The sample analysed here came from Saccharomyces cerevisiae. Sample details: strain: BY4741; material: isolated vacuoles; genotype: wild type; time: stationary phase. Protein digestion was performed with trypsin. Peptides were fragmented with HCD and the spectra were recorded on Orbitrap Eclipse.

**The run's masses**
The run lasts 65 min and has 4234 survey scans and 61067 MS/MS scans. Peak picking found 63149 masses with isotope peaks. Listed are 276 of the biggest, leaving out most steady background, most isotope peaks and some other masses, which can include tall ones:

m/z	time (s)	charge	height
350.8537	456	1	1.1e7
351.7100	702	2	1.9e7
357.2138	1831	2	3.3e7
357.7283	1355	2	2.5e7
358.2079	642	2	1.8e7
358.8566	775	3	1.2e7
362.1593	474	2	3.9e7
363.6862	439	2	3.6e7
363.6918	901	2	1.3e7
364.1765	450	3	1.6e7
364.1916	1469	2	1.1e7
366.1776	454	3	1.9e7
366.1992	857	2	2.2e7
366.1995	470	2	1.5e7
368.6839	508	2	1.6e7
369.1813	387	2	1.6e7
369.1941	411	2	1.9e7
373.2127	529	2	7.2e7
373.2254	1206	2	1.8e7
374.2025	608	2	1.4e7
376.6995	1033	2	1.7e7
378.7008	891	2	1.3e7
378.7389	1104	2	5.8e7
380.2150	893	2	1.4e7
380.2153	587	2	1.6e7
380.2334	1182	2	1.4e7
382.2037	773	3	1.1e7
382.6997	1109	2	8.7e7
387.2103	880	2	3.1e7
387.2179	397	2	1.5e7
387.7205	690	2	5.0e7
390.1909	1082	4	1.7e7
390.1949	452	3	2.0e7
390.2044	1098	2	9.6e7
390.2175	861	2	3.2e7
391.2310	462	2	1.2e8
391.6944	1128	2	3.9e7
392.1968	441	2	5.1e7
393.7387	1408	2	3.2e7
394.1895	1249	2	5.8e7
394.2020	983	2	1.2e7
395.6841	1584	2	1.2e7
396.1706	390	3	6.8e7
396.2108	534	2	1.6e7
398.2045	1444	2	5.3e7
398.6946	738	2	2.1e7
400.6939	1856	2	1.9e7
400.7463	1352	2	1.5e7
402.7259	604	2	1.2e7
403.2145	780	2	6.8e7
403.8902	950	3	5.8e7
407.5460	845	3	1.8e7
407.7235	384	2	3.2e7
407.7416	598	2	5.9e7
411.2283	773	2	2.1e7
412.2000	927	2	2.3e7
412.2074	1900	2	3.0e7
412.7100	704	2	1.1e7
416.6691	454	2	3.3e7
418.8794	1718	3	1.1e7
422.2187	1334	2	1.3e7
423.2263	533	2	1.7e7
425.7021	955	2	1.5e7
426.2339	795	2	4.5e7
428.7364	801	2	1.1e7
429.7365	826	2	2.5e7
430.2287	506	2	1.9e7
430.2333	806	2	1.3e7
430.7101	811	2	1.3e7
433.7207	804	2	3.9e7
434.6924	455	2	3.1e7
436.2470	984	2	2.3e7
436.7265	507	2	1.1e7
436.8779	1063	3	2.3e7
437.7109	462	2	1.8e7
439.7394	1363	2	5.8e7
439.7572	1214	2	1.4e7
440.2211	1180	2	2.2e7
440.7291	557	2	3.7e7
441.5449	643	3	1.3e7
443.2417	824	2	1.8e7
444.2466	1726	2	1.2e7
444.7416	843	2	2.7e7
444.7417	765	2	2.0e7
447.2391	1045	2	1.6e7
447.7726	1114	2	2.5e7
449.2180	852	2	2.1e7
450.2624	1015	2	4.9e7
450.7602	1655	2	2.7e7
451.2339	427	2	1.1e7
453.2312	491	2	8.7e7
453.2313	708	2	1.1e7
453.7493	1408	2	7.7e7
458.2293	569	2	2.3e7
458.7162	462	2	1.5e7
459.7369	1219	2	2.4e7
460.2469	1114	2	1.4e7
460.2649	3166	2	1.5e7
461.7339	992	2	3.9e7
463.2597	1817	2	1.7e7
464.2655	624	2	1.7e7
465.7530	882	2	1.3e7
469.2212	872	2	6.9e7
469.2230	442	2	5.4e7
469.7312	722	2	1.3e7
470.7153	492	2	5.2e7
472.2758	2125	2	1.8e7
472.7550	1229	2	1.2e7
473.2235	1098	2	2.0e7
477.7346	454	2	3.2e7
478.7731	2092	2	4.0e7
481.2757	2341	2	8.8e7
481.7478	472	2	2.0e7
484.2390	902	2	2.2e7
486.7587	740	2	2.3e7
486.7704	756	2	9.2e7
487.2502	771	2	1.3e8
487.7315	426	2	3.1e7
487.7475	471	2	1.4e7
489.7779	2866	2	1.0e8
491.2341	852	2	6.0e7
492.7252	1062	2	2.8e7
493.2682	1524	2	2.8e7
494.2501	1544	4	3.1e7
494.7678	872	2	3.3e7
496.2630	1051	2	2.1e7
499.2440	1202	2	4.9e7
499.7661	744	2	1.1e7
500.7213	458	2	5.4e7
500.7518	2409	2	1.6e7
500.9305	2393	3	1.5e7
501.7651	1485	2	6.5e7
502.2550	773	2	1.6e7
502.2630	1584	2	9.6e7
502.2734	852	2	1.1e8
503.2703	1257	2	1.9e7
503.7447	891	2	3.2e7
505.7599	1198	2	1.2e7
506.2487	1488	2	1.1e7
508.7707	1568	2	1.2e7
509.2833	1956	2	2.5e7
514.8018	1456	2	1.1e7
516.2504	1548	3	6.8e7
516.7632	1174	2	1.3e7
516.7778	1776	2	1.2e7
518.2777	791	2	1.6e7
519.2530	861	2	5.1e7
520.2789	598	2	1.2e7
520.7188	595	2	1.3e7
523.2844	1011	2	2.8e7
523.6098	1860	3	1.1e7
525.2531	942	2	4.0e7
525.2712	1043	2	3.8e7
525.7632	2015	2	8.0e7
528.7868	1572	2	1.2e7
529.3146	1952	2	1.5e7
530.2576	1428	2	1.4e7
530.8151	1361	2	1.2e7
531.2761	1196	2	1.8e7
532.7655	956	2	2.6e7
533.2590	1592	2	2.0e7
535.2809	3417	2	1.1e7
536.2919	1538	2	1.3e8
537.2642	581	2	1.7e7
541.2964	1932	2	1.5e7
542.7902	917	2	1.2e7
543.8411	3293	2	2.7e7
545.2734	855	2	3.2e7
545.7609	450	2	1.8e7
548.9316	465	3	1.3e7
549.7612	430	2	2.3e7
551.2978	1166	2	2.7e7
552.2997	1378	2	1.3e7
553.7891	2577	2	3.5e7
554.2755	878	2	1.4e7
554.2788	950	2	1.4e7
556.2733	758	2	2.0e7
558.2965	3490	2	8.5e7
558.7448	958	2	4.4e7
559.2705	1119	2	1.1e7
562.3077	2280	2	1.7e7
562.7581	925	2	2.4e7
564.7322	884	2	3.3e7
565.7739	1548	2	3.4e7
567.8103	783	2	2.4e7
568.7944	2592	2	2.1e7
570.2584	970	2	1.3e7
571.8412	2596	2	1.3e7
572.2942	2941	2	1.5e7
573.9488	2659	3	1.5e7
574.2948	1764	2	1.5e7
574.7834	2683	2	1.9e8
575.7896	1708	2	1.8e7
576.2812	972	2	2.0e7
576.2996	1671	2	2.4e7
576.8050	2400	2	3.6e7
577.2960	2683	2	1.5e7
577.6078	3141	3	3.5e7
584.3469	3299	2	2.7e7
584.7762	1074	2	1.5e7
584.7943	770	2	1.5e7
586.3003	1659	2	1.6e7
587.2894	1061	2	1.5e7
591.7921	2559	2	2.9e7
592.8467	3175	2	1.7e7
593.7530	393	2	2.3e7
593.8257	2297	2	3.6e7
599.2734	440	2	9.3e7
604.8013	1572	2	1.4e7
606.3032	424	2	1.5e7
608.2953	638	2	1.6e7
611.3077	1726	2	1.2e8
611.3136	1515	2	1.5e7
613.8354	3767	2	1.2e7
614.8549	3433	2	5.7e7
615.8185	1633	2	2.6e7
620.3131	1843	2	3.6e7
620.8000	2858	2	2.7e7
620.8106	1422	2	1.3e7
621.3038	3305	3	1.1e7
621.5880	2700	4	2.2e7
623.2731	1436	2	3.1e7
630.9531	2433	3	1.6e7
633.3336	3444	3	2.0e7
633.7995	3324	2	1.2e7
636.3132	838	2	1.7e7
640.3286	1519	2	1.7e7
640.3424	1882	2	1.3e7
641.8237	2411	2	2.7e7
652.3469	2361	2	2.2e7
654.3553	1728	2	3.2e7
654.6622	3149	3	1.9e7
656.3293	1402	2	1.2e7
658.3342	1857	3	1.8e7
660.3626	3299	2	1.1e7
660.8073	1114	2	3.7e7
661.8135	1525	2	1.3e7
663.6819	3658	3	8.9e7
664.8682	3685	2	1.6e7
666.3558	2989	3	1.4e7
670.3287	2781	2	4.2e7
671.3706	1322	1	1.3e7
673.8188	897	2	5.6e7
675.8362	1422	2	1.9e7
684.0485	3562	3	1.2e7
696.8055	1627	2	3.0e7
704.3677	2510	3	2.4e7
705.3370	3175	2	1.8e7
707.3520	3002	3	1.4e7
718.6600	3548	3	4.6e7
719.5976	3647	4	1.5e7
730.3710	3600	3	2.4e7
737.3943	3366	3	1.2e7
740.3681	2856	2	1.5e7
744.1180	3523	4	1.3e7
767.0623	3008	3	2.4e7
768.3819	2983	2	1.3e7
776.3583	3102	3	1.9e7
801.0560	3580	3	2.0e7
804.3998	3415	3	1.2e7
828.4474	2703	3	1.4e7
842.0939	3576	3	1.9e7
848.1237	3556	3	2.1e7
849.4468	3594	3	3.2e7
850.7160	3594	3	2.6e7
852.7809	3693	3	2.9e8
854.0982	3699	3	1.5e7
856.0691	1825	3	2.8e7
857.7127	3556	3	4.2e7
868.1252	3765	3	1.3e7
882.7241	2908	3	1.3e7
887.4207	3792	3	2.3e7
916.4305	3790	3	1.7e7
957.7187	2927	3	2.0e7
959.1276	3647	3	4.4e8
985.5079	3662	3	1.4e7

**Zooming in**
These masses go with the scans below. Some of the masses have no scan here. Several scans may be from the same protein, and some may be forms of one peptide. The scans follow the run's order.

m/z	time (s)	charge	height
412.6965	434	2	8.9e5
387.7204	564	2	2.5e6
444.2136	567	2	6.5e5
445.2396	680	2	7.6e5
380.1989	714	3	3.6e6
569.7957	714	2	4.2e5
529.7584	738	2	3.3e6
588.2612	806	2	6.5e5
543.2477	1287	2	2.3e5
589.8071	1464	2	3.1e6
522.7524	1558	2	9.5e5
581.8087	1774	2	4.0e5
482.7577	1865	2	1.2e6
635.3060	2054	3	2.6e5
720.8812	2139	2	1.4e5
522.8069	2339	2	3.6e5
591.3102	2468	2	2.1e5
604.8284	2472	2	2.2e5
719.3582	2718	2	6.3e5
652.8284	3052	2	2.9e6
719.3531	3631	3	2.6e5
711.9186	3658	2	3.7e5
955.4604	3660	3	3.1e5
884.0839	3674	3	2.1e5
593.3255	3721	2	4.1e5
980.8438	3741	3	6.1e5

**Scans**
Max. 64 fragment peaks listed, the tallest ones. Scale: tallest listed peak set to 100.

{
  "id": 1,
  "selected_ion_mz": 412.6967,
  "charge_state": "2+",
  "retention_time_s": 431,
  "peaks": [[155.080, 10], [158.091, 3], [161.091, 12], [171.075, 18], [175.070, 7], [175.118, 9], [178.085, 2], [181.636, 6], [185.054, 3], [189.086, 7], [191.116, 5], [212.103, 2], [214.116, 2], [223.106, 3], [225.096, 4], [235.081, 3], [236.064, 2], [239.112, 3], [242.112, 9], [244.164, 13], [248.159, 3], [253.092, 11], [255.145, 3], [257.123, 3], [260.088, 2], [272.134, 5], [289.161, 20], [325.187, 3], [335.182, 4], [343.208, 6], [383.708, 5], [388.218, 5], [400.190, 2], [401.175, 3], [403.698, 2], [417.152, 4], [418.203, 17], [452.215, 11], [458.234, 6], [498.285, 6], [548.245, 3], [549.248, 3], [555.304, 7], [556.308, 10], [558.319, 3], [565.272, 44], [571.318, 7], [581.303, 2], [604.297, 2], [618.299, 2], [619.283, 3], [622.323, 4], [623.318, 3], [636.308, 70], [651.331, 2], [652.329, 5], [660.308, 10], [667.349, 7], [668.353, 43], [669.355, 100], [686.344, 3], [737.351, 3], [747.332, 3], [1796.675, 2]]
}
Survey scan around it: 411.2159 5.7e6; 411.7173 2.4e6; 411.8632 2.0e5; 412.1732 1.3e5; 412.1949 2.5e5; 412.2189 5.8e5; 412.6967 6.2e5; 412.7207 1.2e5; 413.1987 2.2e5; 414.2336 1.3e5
Proposed sequence: STAFENR
ID confidence: 99%
Matched peaks:
  636.308 y5
  565.272 y4
  289.161 y2
  171.075 b2-H2O
  418.203 y3
  161.091 a2
  242.112 b3-H2O
  175.118 y1
  189.086 b2
  272.134 y2-NH3
  619.283 y5-NH3
  737.351 y6
  401.175 y3-NH3
  548.245 y4-NH3
  158.091 y1-NH3
  400.190 y3-H2O
  618.299 y5-H2O

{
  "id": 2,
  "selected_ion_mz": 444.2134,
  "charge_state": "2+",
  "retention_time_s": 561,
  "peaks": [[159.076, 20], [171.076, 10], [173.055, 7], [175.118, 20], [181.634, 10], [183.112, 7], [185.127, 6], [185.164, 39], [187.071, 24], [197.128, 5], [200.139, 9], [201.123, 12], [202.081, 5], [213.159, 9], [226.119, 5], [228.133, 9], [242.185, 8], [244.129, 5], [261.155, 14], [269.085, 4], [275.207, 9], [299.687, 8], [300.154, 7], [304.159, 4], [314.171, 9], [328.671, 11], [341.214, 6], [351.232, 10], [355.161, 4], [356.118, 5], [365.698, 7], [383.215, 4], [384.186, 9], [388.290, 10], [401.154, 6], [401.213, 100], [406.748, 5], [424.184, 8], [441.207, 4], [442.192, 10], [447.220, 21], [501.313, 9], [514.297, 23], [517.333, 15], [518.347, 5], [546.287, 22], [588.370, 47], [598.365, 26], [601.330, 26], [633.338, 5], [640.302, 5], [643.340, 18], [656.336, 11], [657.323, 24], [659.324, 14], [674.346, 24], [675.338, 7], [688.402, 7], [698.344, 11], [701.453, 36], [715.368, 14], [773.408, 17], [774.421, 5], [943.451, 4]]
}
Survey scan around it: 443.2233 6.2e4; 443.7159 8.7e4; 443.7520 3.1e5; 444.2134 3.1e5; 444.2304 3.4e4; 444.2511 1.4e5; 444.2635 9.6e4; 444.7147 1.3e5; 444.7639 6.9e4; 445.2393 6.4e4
Proposed sequence: GDNSLPER
ID confidence: 99%
Matched peaks:
  401.213 y3
  601.330 y5
  514.297 y4
  175.118 y1
  715.368 y6
  698.344 y6-NH3
  384.186 y3-NH3
  173.055 b2
  356.118 b4-H2O
  304.159 y2
  269.085 b3-H2O

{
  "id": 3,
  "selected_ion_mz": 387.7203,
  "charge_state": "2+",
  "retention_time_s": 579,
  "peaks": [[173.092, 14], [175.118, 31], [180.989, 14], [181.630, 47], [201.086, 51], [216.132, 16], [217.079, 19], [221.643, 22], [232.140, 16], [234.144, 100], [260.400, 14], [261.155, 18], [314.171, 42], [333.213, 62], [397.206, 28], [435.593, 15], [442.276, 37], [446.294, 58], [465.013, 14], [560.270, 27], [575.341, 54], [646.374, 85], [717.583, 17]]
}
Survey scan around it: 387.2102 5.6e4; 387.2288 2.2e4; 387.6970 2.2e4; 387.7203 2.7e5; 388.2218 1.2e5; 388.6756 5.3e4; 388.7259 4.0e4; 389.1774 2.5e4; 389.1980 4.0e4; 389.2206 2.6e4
Proposed sequence: GAAEIVSK
ID confidence: 99%
Matched peaks:
  234.144 y2
  646.374 y6
  333.213 y3
  446.294 y4
  575.341 y5
  201.086 internal-AE
  314.171 internal-AEI
  216.132 y2-H2O
  173.092 internal-AE-CO

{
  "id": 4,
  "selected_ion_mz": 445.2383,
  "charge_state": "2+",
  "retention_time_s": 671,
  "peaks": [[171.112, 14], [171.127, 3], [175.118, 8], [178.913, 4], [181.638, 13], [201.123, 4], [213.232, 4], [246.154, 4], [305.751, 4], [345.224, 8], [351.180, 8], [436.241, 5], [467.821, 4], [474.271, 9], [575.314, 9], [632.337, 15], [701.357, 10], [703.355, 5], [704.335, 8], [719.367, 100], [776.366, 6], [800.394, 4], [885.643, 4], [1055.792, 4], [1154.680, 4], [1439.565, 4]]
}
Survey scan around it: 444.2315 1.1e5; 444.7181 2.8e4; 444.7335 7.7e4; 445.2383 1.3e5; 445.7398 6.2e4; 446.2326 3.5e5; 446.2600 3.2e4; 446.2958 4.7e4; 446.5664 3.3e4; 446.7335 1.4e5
Proposed sequence: GISGTEVAR
ID confidence: 99%
Matched peaks:
  719.367 y7
  632.337 y6
  171.112 b2
  701.357 y7-H2O
  474.271 y4
  575.314 y5
  345.224 y3
  175.118 y1
  351.180 y7-H2O++
  436.241 precursor-H2O++
  201.123 internal-IS
  246.154 y2

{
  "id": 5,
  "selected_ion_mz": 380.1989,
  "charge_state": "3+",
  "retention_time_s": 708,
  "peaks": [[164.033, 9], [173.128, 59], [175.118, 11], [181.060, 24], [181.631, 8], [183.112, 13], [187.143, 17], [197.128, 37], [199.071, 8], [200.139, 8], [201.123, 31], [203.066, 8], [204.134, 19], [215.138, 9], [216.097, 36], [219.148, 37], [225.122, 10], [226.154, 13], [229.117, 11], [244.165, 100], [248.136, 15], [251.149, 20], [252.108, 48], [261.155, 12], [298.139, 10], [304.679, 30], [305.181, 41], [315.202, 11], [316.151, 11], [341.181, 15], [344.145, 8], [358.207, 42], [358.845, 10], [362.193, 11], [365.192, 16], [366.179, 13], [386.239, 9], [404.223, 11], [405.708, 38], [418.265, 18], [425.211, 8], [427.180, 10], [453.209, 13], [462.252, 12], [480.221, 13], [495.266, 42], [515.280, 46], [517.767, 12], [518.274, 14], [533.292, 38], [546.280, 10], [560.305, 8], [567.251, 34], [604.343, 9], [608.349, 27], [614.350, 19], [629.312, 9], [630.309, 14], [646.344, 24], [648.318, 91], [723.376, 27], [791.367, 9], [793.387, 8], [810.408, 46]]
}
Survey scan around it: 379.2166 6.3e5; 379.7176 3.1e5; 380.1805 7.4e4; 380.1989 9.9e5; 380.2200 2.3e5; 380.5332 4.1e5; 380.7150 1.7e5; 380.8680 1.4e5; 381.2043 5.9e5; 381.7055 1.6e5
Proposed sequence: SQLSDLHNPK
ID confidence: 99%
Matched peaks:
  244.165 y2
  810.408 y7
  358.207 y3
  495.266 y4
  405.708 y7++
  216.097 b2
  304.679 y5++
  723.376 y6
  608.349 y5
  365.192 internal-LHN
  341.181 y3-NH3
  248.136 y4++
  518.274 y9-NH3++ M+1
  453.209 internal-SDLH
  226.154 y2-H2O
  480.221 internal-DLHN
  366.179 internal-DLH
  462.252 y8++
  517.767 y9-NH3++
  316.151 internal-LSD
  362.193 y6++
  298.139 internal-LSD-H2O
  199.071 b2-NH3
  793.387 y7-NH3

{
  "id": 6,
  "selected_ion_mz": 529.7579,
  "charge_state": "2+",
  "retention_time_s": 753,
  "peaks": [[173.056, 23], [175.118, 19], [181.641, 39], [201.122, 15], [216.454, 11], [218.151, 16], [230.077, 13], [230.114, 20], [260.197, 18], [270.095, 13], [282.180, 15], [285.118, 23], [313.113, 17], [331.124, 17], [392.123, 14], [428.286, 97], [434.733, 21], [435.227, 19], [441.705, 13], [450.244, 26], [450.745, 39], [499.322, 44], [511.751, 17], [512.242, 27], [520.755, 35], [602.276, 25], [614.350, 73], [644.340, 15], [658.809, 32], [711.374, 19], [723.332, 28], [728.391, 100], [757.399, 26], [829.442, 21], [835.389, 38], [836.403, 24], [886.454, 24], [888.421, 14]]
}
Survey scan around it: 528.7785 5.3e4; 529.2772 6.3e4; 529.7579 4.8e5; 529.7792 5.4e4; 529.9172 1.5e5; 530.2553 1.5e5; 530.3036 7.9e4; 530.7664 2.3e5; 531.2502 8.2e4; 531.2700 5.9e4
Proposed sequence: GDGTNDAPALK
ID confidence: 99%
Matched peaks:
  728.391 y7
  428.286 y4
  614.350 y6
  499.322 y5
  520.755 precursor-H2O++
  886.454 y9
  173.056 b2
  829.442 y8
  434.733 y9-H2O++
  260.197 y2
  313.113 b4-H2O
  331.124 b4
  282.180 internal-PAL
  230.077 b3

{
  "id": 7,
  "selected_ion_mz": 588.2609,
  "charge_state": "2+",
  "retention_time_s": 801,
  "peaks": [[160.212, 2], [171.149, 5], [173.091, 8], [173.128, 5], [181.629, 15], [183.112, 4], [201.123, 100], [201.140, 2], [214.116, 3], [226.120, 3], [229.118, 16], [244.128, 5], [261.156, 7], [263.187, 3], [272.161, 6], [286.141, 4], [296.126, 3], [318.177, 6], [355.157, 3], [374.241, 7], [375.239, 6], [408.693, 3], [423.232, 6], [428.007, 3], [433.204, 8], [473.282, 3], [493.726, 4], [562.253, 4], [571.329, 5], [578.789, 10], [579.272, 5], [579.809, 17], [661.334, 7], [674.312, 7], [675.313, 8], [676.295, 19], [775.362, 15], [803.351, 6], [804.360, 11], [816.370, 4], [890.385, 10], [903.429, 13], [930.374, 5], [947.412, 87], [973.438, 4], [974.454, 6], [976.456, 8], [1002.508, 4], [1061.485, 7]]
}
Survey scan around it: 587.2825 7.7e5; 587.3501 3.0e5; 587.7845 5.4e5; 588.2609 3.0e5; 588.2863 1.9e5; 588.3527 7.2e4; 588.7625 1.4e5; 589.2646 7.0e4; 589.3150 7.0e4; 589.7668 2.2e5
Proposed sequence: DIGDVNEDGNK
ID confidence: 99%
Matched peaks:
  201.123 a2
  947.412 y9
  676.295 y6
  229.118 b2
  775.362 y7
  890.385 y8
  433.204 y4
  261.156 y2
  318.177 y3
  930.374 y9-NH3
  244.128 y2-NH3
  286.141 b3
  562.253 y5

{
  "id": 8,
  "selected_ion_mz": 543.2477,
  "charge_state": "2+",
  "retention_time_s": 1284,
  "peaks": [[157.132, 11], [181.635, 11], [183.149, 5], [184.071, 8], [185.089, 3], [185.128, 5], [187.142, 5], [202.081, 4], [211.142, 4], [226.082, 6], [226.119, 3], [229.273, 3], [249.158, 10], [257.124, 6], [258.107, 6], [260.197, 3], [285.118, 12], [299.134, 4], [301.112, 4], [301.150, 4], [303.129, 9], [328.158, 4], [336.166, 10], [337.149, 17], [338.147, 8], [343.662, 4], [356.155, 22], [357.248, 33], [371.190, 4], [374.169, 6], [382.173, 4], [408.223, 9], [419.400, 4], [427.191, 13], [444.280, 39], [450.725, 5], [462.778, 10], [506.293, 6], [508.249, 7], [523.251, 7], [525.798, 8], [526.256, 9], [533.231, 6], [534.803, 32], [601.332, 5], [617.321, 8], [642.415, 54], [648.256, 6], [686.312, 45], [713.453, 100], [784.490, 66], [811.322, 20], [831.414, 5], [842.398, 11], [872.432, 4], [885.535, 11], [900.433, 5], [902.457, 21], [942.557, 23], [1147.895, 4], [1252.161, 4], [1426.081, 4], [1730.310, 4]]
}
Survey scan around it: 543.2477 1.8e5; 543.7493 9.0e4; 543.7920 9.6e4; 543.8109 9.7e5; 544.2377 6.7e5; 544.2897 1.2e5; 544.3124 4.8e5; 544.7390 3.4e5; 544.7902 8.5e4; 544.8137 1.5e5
Proposed sequence: ENGVYDNFK
ID confidence: 85%
Also possible: none of these - 15%
Matched peaks:
  686.312 y5
  842.398 y7
  408.223 y3
  523.251 y4
  226.082 b2-H2O
  343.662 y5++
  301.112 b3
  382.173 b4-H2O

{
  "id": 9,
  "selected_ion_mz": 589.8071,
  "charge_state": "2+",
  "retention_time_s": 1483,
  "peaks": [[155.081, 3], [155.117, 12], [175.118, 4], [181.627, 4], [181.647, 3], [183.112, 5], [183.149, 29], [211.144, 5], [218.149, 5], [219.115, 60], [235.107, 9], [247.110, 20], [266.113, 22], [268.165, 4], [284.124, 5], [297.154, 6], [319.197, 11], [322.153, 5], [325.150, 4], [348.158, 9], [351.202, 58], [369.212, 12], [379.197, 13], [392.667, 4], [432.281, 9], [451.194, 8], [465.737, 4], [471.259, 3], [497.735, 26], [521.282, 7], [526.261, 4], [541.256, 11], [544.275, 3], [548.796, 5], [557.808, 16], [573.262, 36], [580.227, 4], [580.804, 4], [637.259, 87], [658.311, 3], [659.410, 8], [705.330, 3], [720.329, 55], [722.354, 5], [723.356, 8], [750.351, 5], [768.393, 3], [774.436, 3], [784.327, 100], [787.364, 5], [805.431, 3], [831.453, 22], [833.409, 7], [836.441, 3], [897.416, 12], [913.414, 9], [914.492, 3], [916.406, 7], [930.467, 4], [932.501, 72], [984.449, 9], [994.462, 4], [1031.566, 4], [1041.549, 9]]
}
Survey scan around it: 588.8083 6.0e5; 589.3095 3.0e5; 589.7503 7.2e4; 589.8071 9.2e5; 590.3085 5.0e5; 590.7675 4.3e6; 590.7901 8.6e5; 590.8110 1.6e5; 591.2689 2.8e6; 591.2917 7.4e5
Proposed sequence: M[+15.9949]VTGDNILTAK
ID confidence: 99%
Matched peaks:
  932.501 y9
  219.115 a2
  831.453 y8
  247.110 b2
  557.808 precursor-CH4SO++
  319.197 y3
  432.281 y4
  348.158 b3
  659.410 y6
  218.149 y2
  183.112 b2-CH4SO
  1031.566 y10
  580.804 precursor-H2O++
  774.436 y7
  914.492 y9-H2O

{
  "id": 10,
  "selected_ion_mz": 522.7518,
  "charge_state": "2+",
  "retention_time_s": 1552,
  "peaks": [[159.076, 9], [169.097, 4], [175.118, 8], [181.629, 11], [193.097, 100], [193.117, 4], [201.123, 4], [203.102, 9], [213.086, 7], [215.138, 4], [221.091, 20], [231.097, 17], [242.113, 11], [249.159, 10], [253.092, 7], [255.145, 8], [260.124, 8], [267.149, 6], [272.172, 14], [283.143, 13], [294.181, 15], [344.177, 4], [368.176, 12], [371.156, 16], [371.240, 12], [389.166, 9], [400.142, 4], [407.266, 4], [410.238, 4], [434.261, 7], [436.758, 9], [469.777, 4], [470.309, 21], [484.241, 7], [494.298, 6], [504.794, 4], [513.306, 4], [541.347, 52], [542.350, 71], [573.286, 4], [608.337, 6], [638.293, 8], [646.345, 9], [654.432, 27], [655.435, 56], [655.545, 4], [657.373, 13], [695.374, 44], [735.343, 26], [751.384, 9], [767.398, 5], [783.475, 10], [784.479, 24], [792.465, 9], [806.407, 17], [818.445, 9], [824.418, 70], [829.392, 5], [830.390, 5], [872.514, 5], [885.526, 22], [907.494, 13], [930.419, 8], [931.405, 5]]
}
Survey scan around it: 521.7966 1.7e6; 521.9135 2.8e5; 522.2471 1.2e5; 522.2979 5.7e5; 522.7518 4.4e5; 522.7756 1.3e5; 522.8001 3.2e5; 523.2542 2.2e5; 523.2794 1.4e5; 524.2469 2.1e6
Proposed sequence: GYESNSLFK
ID confidence: 99%
Matched peaks:
  193.097 a2
  824.418 y7
  695.374 y6
  221.091 b2
  806.407 y7-H2O
  294.181 y2
  608.337 y5
  494.298 y4
  407.266 y3

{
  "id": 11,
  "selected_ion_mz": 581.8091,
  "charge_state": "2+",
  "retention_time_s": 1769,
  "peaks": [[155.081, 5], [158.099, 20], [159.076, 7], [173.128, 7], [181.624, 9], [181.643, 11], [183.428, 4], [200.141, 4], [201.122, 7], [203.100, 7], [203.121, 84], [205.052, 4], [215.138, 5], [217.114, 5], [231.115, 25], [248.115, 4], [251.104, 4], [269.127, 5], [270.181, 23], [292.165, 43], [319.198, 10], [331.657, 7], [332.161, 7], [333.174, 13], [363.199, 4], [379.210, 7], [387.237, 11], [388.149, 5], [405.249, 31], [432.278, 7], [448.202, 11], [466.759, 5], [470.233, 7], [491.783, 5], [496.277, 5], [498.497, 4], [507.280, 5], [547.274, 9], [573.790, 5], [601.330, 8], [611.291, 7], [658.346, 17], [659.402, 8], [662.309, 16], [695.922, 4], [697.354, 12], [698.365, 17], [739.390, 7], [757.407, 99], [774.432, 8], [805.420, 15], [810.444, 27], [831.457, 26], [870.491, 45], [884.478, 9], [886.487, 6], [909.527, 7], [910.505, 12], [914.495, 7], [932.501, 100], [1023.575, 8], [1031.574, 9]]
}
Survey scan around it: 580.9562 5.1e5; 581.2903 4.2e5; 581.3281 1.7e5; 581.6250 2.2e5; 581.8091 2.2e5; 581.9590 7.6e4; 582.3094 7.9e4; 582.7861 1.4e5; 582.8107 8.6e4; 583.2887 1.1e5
Relative to scan 9, this peptide measures about 16.00 Da lighter. Shared peaks include scan 9's y3, y4, y6, y7, y8, y9 and y10. Moved by the same mass: scan 9's b2 to 231.115, b3 to 332.161.
Proposed sequence: MVTGDNILTAK
ID confidence: 99%
Matched peaks:
  932.501 y9
  757.407 y7-NH3
  203.121 a2
  831.457 y8
  231.115 b2
  319.198 y3
  1031.574 y10
  774.432 y7
  659.402 y6
  332.161 b3
  201.122 y2-NH3
  159.076 internal-TG
  432.278 y4
  379.210 y7-NH3++
  914.495 y9-H2O
  507.280 y10-H2O++
  215.138 internal-LT
  466.759 y9++
Probable second peptide in the scan: YKLPIVDADK (2+, m/z 581.33): b2 292.165, y3 333.174, b3 405.249, y4 448.202, y5 547.274, y8 870.491

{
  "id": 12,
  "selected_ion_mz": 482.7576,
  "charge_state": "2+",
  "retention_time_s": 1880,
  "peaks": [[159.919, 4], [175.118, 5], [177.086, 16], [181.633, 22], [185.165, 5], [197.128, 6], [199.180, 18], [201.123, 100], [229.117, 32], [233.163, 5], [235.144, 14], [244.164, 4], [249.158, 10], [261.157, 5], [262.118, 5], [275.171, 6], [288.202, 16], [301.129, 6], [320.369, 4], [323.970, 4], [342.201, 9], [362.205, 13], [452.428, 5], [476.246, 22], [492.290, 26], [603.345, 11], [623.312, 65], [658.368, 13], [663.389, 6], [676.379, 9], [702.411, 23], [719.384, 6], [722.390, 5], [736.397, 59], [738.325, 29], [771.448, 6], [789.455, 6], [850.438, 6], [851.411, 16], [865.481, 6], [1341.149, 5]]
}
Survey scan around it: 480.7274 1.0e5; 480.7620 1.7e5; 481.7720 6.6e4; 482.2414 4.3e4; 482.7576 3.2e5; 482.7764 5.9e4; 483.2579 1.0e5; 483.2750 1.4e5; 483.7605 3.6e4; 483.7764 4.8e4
Proposed sequence: DLLFNSQK
ID confidence: 99%
Matched peaks:
  201.123 a2
  623.312 y5
  736.397 y6
  229.117 b2
  476.246 y4
  362.205 y3
  342.201 b3
  275.171 y2
  233.163 internal-LF-CO
  262.118 internal-FN
  261.157 internal-LF

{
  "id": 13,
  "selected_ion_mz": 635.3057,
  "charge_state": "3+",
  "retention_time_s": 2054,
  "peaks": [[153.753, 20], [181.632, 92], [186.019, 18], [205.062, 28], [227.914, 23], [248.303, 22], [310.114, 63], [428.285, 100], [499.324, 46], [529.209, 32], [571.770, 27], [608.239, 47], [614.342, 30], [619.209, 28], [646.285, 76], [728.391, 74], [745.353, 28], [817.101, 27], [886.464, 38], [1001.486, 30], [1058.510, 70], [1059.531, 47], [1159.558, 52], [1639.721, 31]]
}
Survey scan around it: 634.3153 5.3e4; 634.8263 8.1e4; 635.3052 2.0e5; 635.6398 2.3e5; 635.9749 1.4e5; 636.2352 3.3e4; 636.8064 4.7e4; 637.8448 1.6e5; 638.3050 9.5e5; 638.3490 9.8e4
Compared with scan 6, this peptide measures about 845.39 Da heavier. Shared peaks include scan 6's y4, y5, y6, y7 and y9.
Proposed sequence: GM[+15.9949]GDVVAVTGDGTNDAPALK
ID confidence: 99%
Matched peaks:
  428.285 y4
  646.285 b7
  728.391 y7
  1058.510 y11
  1159.558 y12
  499.324 y5
  886.464 y9
  1001.486 y10
  614.342 y6
  205.062 b2
  745.353 b8
  571.770 y12-NH3++

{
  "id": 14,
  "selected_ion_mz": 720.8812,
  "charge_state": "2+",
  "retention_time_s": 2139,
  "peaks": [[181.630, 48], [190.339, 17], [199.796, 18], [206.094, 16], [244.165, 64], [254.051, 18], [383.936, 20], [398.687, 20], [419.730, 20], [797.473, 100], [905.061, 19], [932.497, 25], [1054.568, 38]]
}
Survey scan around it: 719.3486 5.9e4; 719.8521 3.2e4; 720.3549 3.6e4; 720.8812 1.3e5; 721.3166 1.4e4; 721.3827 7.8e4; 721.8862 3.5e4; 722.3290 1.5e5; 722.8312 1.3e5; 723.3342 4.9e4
Proposed sequence: LGSEEQPEITIPK
ID confidence: 90%
Matched peaks:
  797.473 y7
  244.165 y2
  1054.568 y9

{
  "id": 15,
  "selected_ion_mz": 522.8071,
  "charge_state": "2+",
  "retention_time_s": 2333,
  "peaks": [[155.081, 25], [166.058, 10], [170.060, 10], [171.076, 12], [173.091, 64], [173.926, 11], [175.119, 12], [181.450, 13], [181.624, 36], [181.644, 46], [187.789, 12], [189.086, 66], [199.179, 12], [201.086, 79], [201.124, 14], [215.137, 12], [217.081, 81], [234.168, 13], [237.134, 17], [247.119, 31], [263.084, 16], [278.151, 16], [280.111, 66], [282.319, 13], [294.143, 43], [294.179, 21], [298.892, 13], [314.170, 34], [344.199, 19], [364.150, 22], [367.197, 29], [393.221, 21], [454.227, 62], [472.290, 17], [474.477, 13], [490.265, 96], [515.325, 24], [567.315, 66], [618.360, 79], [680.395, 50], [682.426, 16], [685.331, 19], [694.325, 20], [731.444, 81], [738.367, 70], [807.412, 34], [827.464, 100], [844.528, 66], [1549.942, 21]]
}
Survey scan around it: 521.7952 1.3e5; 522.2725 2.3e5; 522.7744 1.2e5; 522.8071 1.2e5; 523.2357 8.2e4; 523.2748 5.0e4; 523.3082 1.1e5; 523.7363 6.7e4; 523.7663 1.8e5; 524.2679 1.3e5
Proposed sequence: AEILKPVFQ
ID confidence: 99%
Matched peaks:
  490.265 y4
  731.444 y6
  201.086 b2
  618.360 y5
  844.528 y7
  173.091 a2
  294.143 y2
  314.170 b3
  344.199 internal-PVF
  472.290 internal-KPVF

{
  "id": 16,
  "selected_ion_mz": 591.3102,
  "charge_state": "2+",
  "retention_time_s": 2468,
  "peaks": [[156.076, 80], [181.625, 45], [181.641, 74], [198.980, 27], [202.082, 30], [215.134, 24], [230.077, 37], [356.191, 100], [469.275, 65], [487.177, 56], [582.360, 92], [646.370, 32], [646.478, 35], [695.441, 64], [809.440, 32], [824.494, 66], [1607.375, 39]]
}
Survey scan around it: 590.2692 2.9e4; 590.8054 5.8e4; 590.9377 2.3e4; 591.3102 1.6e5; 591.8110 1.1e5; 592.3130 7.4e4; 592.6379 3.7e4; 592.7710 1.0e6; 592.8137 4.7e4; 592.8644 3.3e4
Proposed sequence: NDQEILISIH
ID confidence: 99%
Matched peaks:
  356.191 y3
  582.360 y5
  156.076 y1
  469.275 y4
  695.441 y6
  487.177 b4
  230.077 b2
  202.082 a2

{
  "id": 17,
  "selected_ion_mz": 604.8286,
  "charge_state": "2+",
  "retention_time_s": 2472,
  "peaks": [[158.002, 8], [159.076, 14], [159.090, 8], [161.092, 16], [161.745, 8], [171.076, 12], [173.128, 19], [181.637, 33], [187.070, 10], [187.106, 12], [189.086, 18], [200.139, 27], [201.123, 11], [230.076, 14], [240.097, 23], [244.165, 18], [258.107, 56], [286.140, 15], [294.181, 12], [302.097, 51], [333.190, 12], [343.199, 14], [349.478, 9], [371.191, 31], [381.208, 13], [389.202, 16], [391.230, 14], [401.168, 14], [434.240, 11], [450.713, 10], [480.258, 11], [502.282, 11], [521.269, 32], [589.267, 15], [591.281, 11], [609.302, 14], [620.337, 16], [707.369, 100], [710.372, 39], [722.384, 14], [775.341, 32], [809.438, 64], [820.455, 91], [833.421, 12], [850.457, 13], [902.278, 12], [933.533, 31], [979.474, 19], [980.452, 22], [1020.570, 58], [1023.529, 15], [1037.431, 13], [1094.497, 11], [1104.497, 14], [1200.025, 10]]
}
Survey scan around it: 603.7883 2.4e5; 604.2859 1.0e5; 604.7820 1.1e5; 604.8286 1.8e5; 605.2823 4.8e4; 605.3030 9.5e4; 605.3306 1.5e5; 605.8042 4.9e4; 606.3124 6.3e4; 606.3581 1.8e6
Proposed sequence: STSLISVSTWK
ID confidence: 99%
Matched peaks:
  707.369 y6
  820.455 y7
  1020.570 y9
  258.107 b3-H2O
  521.269 y4
  371.191 b4-H2O
  933.533 y8
  173.128 internal-SL-CO
  189.086 b2
  161.092 a2
  620.337 y5
  389.202 b4
  187.106 internal-SV
  333.190 y2
  171.076 b2-H2O
  434.240 y3
  201.123 internal-SL
  502.282 b5
  159.090 imm. W

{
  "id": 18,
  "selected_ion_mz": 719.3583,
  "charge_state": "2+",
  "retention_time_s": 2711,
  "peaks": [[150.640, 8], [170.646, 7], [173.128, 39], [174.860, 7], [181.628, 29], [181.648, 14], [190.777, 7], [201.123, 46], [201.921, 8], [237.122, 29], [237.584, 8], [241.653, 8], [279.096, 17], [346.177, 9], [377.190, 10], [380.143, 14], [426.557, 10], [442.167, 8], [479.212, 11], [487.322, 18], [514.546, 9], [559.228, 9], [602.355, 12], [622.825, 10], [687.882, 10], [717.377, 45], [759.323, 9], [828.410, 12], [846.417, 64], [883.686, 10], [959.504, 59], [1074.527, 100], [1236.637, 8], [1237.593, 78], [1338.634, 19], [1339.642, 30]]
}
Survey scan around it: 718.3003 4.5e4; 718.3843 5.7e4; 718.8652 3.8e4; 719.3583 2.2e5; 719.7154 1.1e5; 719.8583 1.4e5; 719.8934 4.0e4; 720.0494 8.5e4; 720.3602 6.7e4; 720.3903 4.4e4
Proposed sequence: VTYDLEDDNLLK
ID confidence: 99%
Matched peaks:
  1074.527 y9
  1237.593 y10
  846.417 y7
  959.504 y8
  201.123 b2
  717.377 y6
  173.128 a2
  1339.642 y11 M+1
  1338.634 y11
  487.322 y4
  279.096 internal-YD
  380.143 internal-TYD
  828.410 y7-H2O
  602.355 y5
  479.212 b4
  346.177 b3-H2O

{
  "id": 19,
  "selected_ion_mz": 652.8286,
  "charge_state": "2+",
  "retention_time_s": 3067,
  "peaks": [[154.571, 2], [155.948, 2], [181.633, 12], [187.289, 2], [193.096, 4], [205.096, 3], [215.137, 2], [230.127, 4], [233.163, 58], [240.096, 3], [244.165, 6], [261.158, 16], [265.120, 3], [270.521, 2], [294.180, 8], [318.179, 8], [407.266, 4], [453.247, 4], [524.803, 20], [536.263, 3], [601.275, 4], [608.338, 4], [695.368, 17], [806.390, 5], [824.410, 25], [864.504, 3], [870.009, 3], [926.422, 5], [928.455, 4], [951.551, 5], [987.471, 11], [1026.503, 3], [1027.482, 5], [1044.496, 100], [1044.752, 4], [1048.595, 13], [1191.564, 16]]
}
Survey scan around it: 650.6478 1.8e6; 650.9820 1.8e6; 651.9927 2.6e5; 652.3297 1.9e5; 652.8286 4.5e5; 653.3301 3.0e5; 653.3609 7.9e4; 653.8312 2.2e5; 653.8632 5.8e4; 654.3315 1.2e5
Against scan 10, this peptide measures about 260.15 Da heavier. Recurring here: scan 10's y2, y3, y5, y6 and y7.
Proposed sequence: LFGYESNSLFK
ID confidence: 99%
Matched peaks:
  1044.496 y9
  233.163 a2
  824.410 y7
  695.368 y6
  261.158 b2
  1191.564 y10
  987.471 y8
  294.180 y2
  318.179 b3
  407.266 y3
  608.338 y5
  205.096 internal-FG

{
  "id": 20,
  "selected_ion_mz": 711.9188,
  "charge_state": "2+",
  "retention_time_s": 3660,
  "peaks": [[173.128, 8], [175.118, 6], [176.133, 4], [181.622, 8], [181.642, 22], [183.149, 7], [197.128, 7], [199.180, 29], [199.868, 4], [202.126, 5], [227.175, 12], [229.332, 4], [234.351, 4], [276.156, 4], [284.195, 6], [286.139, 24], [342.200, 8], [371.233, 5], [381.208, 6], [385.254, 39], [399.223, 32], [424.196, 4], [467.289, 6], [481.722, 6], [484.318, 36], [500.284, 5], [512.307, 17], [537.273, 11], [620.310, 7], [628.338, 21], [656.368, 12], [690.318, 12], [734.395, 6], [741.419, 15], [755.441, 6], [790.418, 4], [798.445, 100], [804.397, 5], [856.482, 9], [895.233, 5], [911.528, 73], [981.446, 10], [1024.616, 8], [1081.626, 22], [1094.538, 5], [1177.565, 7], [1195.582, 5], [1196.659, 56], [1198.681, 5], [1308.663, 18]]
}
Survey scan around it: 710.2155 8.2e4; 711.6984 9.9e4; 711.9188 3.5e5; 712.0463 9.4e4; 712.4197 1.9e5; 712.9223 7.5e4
Proposed sequence: ILDGLLGIQDPLR
ID confidence: 99%
Matched peaks:
  798.445 y7
  911.528 y8
  1196.659 y11
  385.254 y3
  399.223 b4
  199.180 a2
  286.139 internal-LDG
  1081.626 y10
  628.338 y5
  512.307 b5
  741.419 y6
  227.175 b2
  1024.616 y9
  342.200 b3
  175.118 y1
  284.195 internal-GLL
  381.208 b4-H2O
  500.284 y4

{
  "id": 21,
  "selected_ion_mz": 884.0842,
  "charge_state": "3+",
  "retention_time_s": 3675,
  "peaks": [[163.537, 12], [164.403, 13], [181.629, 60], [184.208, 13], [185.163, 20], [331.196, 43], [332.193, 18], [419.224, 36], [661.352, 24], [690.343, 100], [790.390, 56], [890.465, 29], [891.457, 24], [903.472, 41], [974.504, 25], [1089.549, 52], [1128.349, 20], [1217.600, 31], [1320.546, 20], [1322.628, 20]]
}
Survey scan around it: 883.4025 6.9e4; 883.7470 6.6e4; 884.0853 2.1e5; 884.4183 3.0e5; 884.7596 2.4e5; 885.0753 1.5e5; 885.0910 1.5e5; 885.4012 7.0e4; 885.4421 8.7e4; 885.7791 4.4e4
Proposed sequence: VLELDEM[+15.9949]SNGSEIQDALEEISGQK
ID confidence: 90%
Matched peaks:
  790.390 y7
  1089.549 y10
  903.472 y8
  419.224 y4
  1217.600 y11
  974.504 y9
  661.352 y6
  185.163 a2
  1320.546 b12
  332.193 y3

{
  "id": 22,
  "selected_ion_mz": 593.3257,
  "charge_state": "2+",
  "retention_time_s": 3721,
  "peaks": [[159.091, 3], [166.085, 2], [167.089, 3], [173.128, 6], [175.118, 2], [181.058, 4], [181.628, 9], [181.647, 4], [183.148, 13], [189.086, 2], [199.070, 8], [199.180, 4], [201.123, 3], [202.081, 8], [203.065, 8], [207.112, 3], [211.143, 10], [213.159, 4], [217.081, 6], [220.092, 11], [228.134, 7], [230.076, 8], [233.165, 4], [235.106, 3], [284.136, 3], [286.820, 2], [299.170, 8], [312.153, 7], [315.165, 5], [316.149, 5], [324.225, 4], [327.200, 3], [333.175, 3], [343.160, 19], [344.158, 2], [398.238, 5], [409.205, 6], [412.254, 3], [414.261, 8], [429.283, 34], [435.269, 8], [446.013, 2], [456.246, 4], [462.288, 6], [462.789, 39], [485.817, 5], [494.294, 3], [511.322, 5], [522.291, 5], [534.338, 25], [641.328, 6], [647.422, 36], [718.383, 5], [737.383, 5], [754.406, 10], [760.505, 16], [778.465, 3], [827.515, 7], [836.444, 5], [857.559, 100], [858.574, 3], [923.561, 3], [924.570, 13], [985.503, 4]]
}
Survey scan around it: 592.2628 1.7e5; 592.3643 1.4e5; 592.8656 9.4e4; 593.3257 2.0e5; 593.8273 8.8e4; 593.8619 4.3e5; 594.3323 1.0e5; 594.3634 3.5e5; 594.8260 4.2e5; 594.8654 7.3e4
Proposed sequence: NDLLANIVLNS
ID confidence: 99%
Matched peaks:
  343.160 b3
  220.092 y2
  754.406 b7
  202.081 a2
  203.065 y2-NH3
  230.076 b2
  641.328 b6
  315.165 a3
  316.149 y3-NH3
  836.444 b8-NH3
  737.383 b7-NH3
  456.246 b4
  333.175 y3

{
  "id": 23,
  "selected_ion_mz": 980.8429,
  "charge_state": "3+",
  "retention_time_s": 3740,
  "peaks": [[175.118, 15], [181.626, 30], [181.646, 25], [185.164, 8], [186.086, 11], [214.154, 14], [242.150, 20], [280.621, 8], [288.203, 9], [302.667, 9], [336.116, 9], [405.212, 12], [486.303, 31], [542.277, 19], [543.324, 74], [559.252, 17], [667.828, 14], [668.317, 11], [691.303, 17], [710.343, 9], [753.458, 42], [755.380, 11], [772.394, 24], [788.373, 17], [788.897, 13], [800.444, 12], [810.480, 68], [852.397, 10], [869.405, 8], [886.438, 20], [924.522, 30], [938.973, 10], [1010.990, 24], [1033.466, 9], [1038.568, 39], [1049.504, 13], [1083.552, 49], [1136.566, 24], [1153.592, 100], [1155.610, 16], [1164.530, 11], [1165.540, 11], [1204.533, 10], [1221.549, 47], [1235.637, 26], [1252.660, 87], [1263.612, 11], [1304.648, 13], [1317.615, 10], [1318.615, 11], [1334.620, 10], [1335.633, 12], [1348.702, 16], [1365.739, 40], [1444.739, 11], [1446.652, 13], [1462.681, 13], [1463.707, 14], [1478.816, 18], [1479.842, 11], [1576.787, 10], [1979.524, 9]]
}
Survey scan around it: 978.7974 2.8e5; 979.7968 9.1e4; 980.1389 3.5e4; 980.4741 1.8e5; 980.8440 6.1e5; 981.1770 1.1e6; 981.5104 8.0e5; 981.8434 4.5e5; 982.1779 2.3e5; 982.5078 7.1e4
Proposed sequence: QLYNGPVNYDGLQLLVDNNGPLGPTLR
ID confidence: 99%
Matched peaks:
  1153.592 y11
  1252.660 y12
  543.324 y5
  810.480 y8
  1221.549 b11
  753.458 y7
  1365.739 y13
  1038.568 y10
  486.303 y4
  924.522 y9
  1235.637 y12-NH3
  1136.566 y11-NH3
  772.394 b7
  242.150 b2
  886.438 b8
  1478.816 y14
  559.252 b5-NH3
  1348.702 y13-NH3
  175.118 y1
  214.154 a2
  1049.504 b9
  1462.681 b13
  1335.633 b12 M+1
  405.212 b3
  1318.615 b12-NH3 M+1
  1165.540 b10 M+1
  755.380 b7-NH3
  1164.530 b10
  1334.620 b12
  1204.533 b11-NH3
  1317.615 b12-NH3
  288.203 y2
  336.116 internal-YDG
  869.405 b8-NH3

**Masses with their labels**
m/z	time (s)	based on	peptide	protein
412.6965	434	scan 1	STAFENR	PMC1
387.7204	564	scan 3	GAAEIVSK	PMC1
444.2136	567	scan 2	GDNSLPER	PMC1
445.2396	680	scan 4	GISGTEVAR	PMC1
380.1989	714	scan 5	SQLSDLHNPK	PMC1
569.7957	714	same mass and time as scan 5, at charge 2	SQLSDLHNPK	PMC1
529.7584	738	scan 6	GDGTNDAPALK	PMC1
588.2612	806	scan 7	DIGDVNEDGNK	PMC1
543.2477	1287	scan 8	ENGVYDNFK	PMC1
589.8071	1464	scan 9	M[+15.9949]VTGDNILTAK	PMC1
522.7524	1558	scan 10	GYESNSLFK	PMC1
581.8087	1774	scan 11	MVTGDNILTAK	PMC1
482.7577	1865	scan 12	DLLFNSQK	PMC1
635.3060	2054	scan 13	GM[+15.9949]GDVVAVTGDGTNDAPALK	PMC1
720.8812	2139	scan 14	LGSEEQPEITIPK	STH1
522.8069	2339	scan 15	AEILKPVFQ	GRX2
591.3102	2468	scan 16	NDQEILISIH	PMC1
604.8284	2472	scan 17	STSLISVSTWK	PMC1
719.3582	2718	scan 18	VTYDLEDDNLLK	EMP47
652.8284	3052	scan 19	LFGYESNSLFK	PMC1
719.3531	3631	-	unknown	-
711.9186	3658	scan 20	ILDGLLGIQDPLR	PMC1
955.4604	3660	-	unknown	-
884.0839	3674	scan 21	VLELDEM[+15.9949]SNGSEIQDALEEISGQK	GRX2
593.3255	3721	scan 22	NDLLANIVLNS	PMC1
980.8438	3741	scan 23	QLYNGPVNYDGLQLLVDNNGPLGPTLR	EMP47

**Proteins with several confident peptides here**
- Scans 1, 2, 3, 4, 5, 6, 7, 8, 9, 10, 11, 12, 13, 16, 17, 19, 20 and 22: 17 peptides of Calcium-transporting ATPase 2 (PMC1, P38929). These scans cover residues 25-33, 37-46, 54-64, 92-99, 199-208, 277-287, 497-513, 644-651, 719-726, 729-741, 760-770, 831-850, 859-867 and 966-976 of its 1173 residues.
- Scans 15 and 21: 2 peptides of Glutaredoxin-2 (GRX2, P17695). These scans cover residues 84-107 and 135-143 of its 143 residues.
- Scans 18 and 23: 2 peptides of Protein EMP47 (EMP47, P43555). These scans cover residues 130-156 and 194-205 of its 445 residues.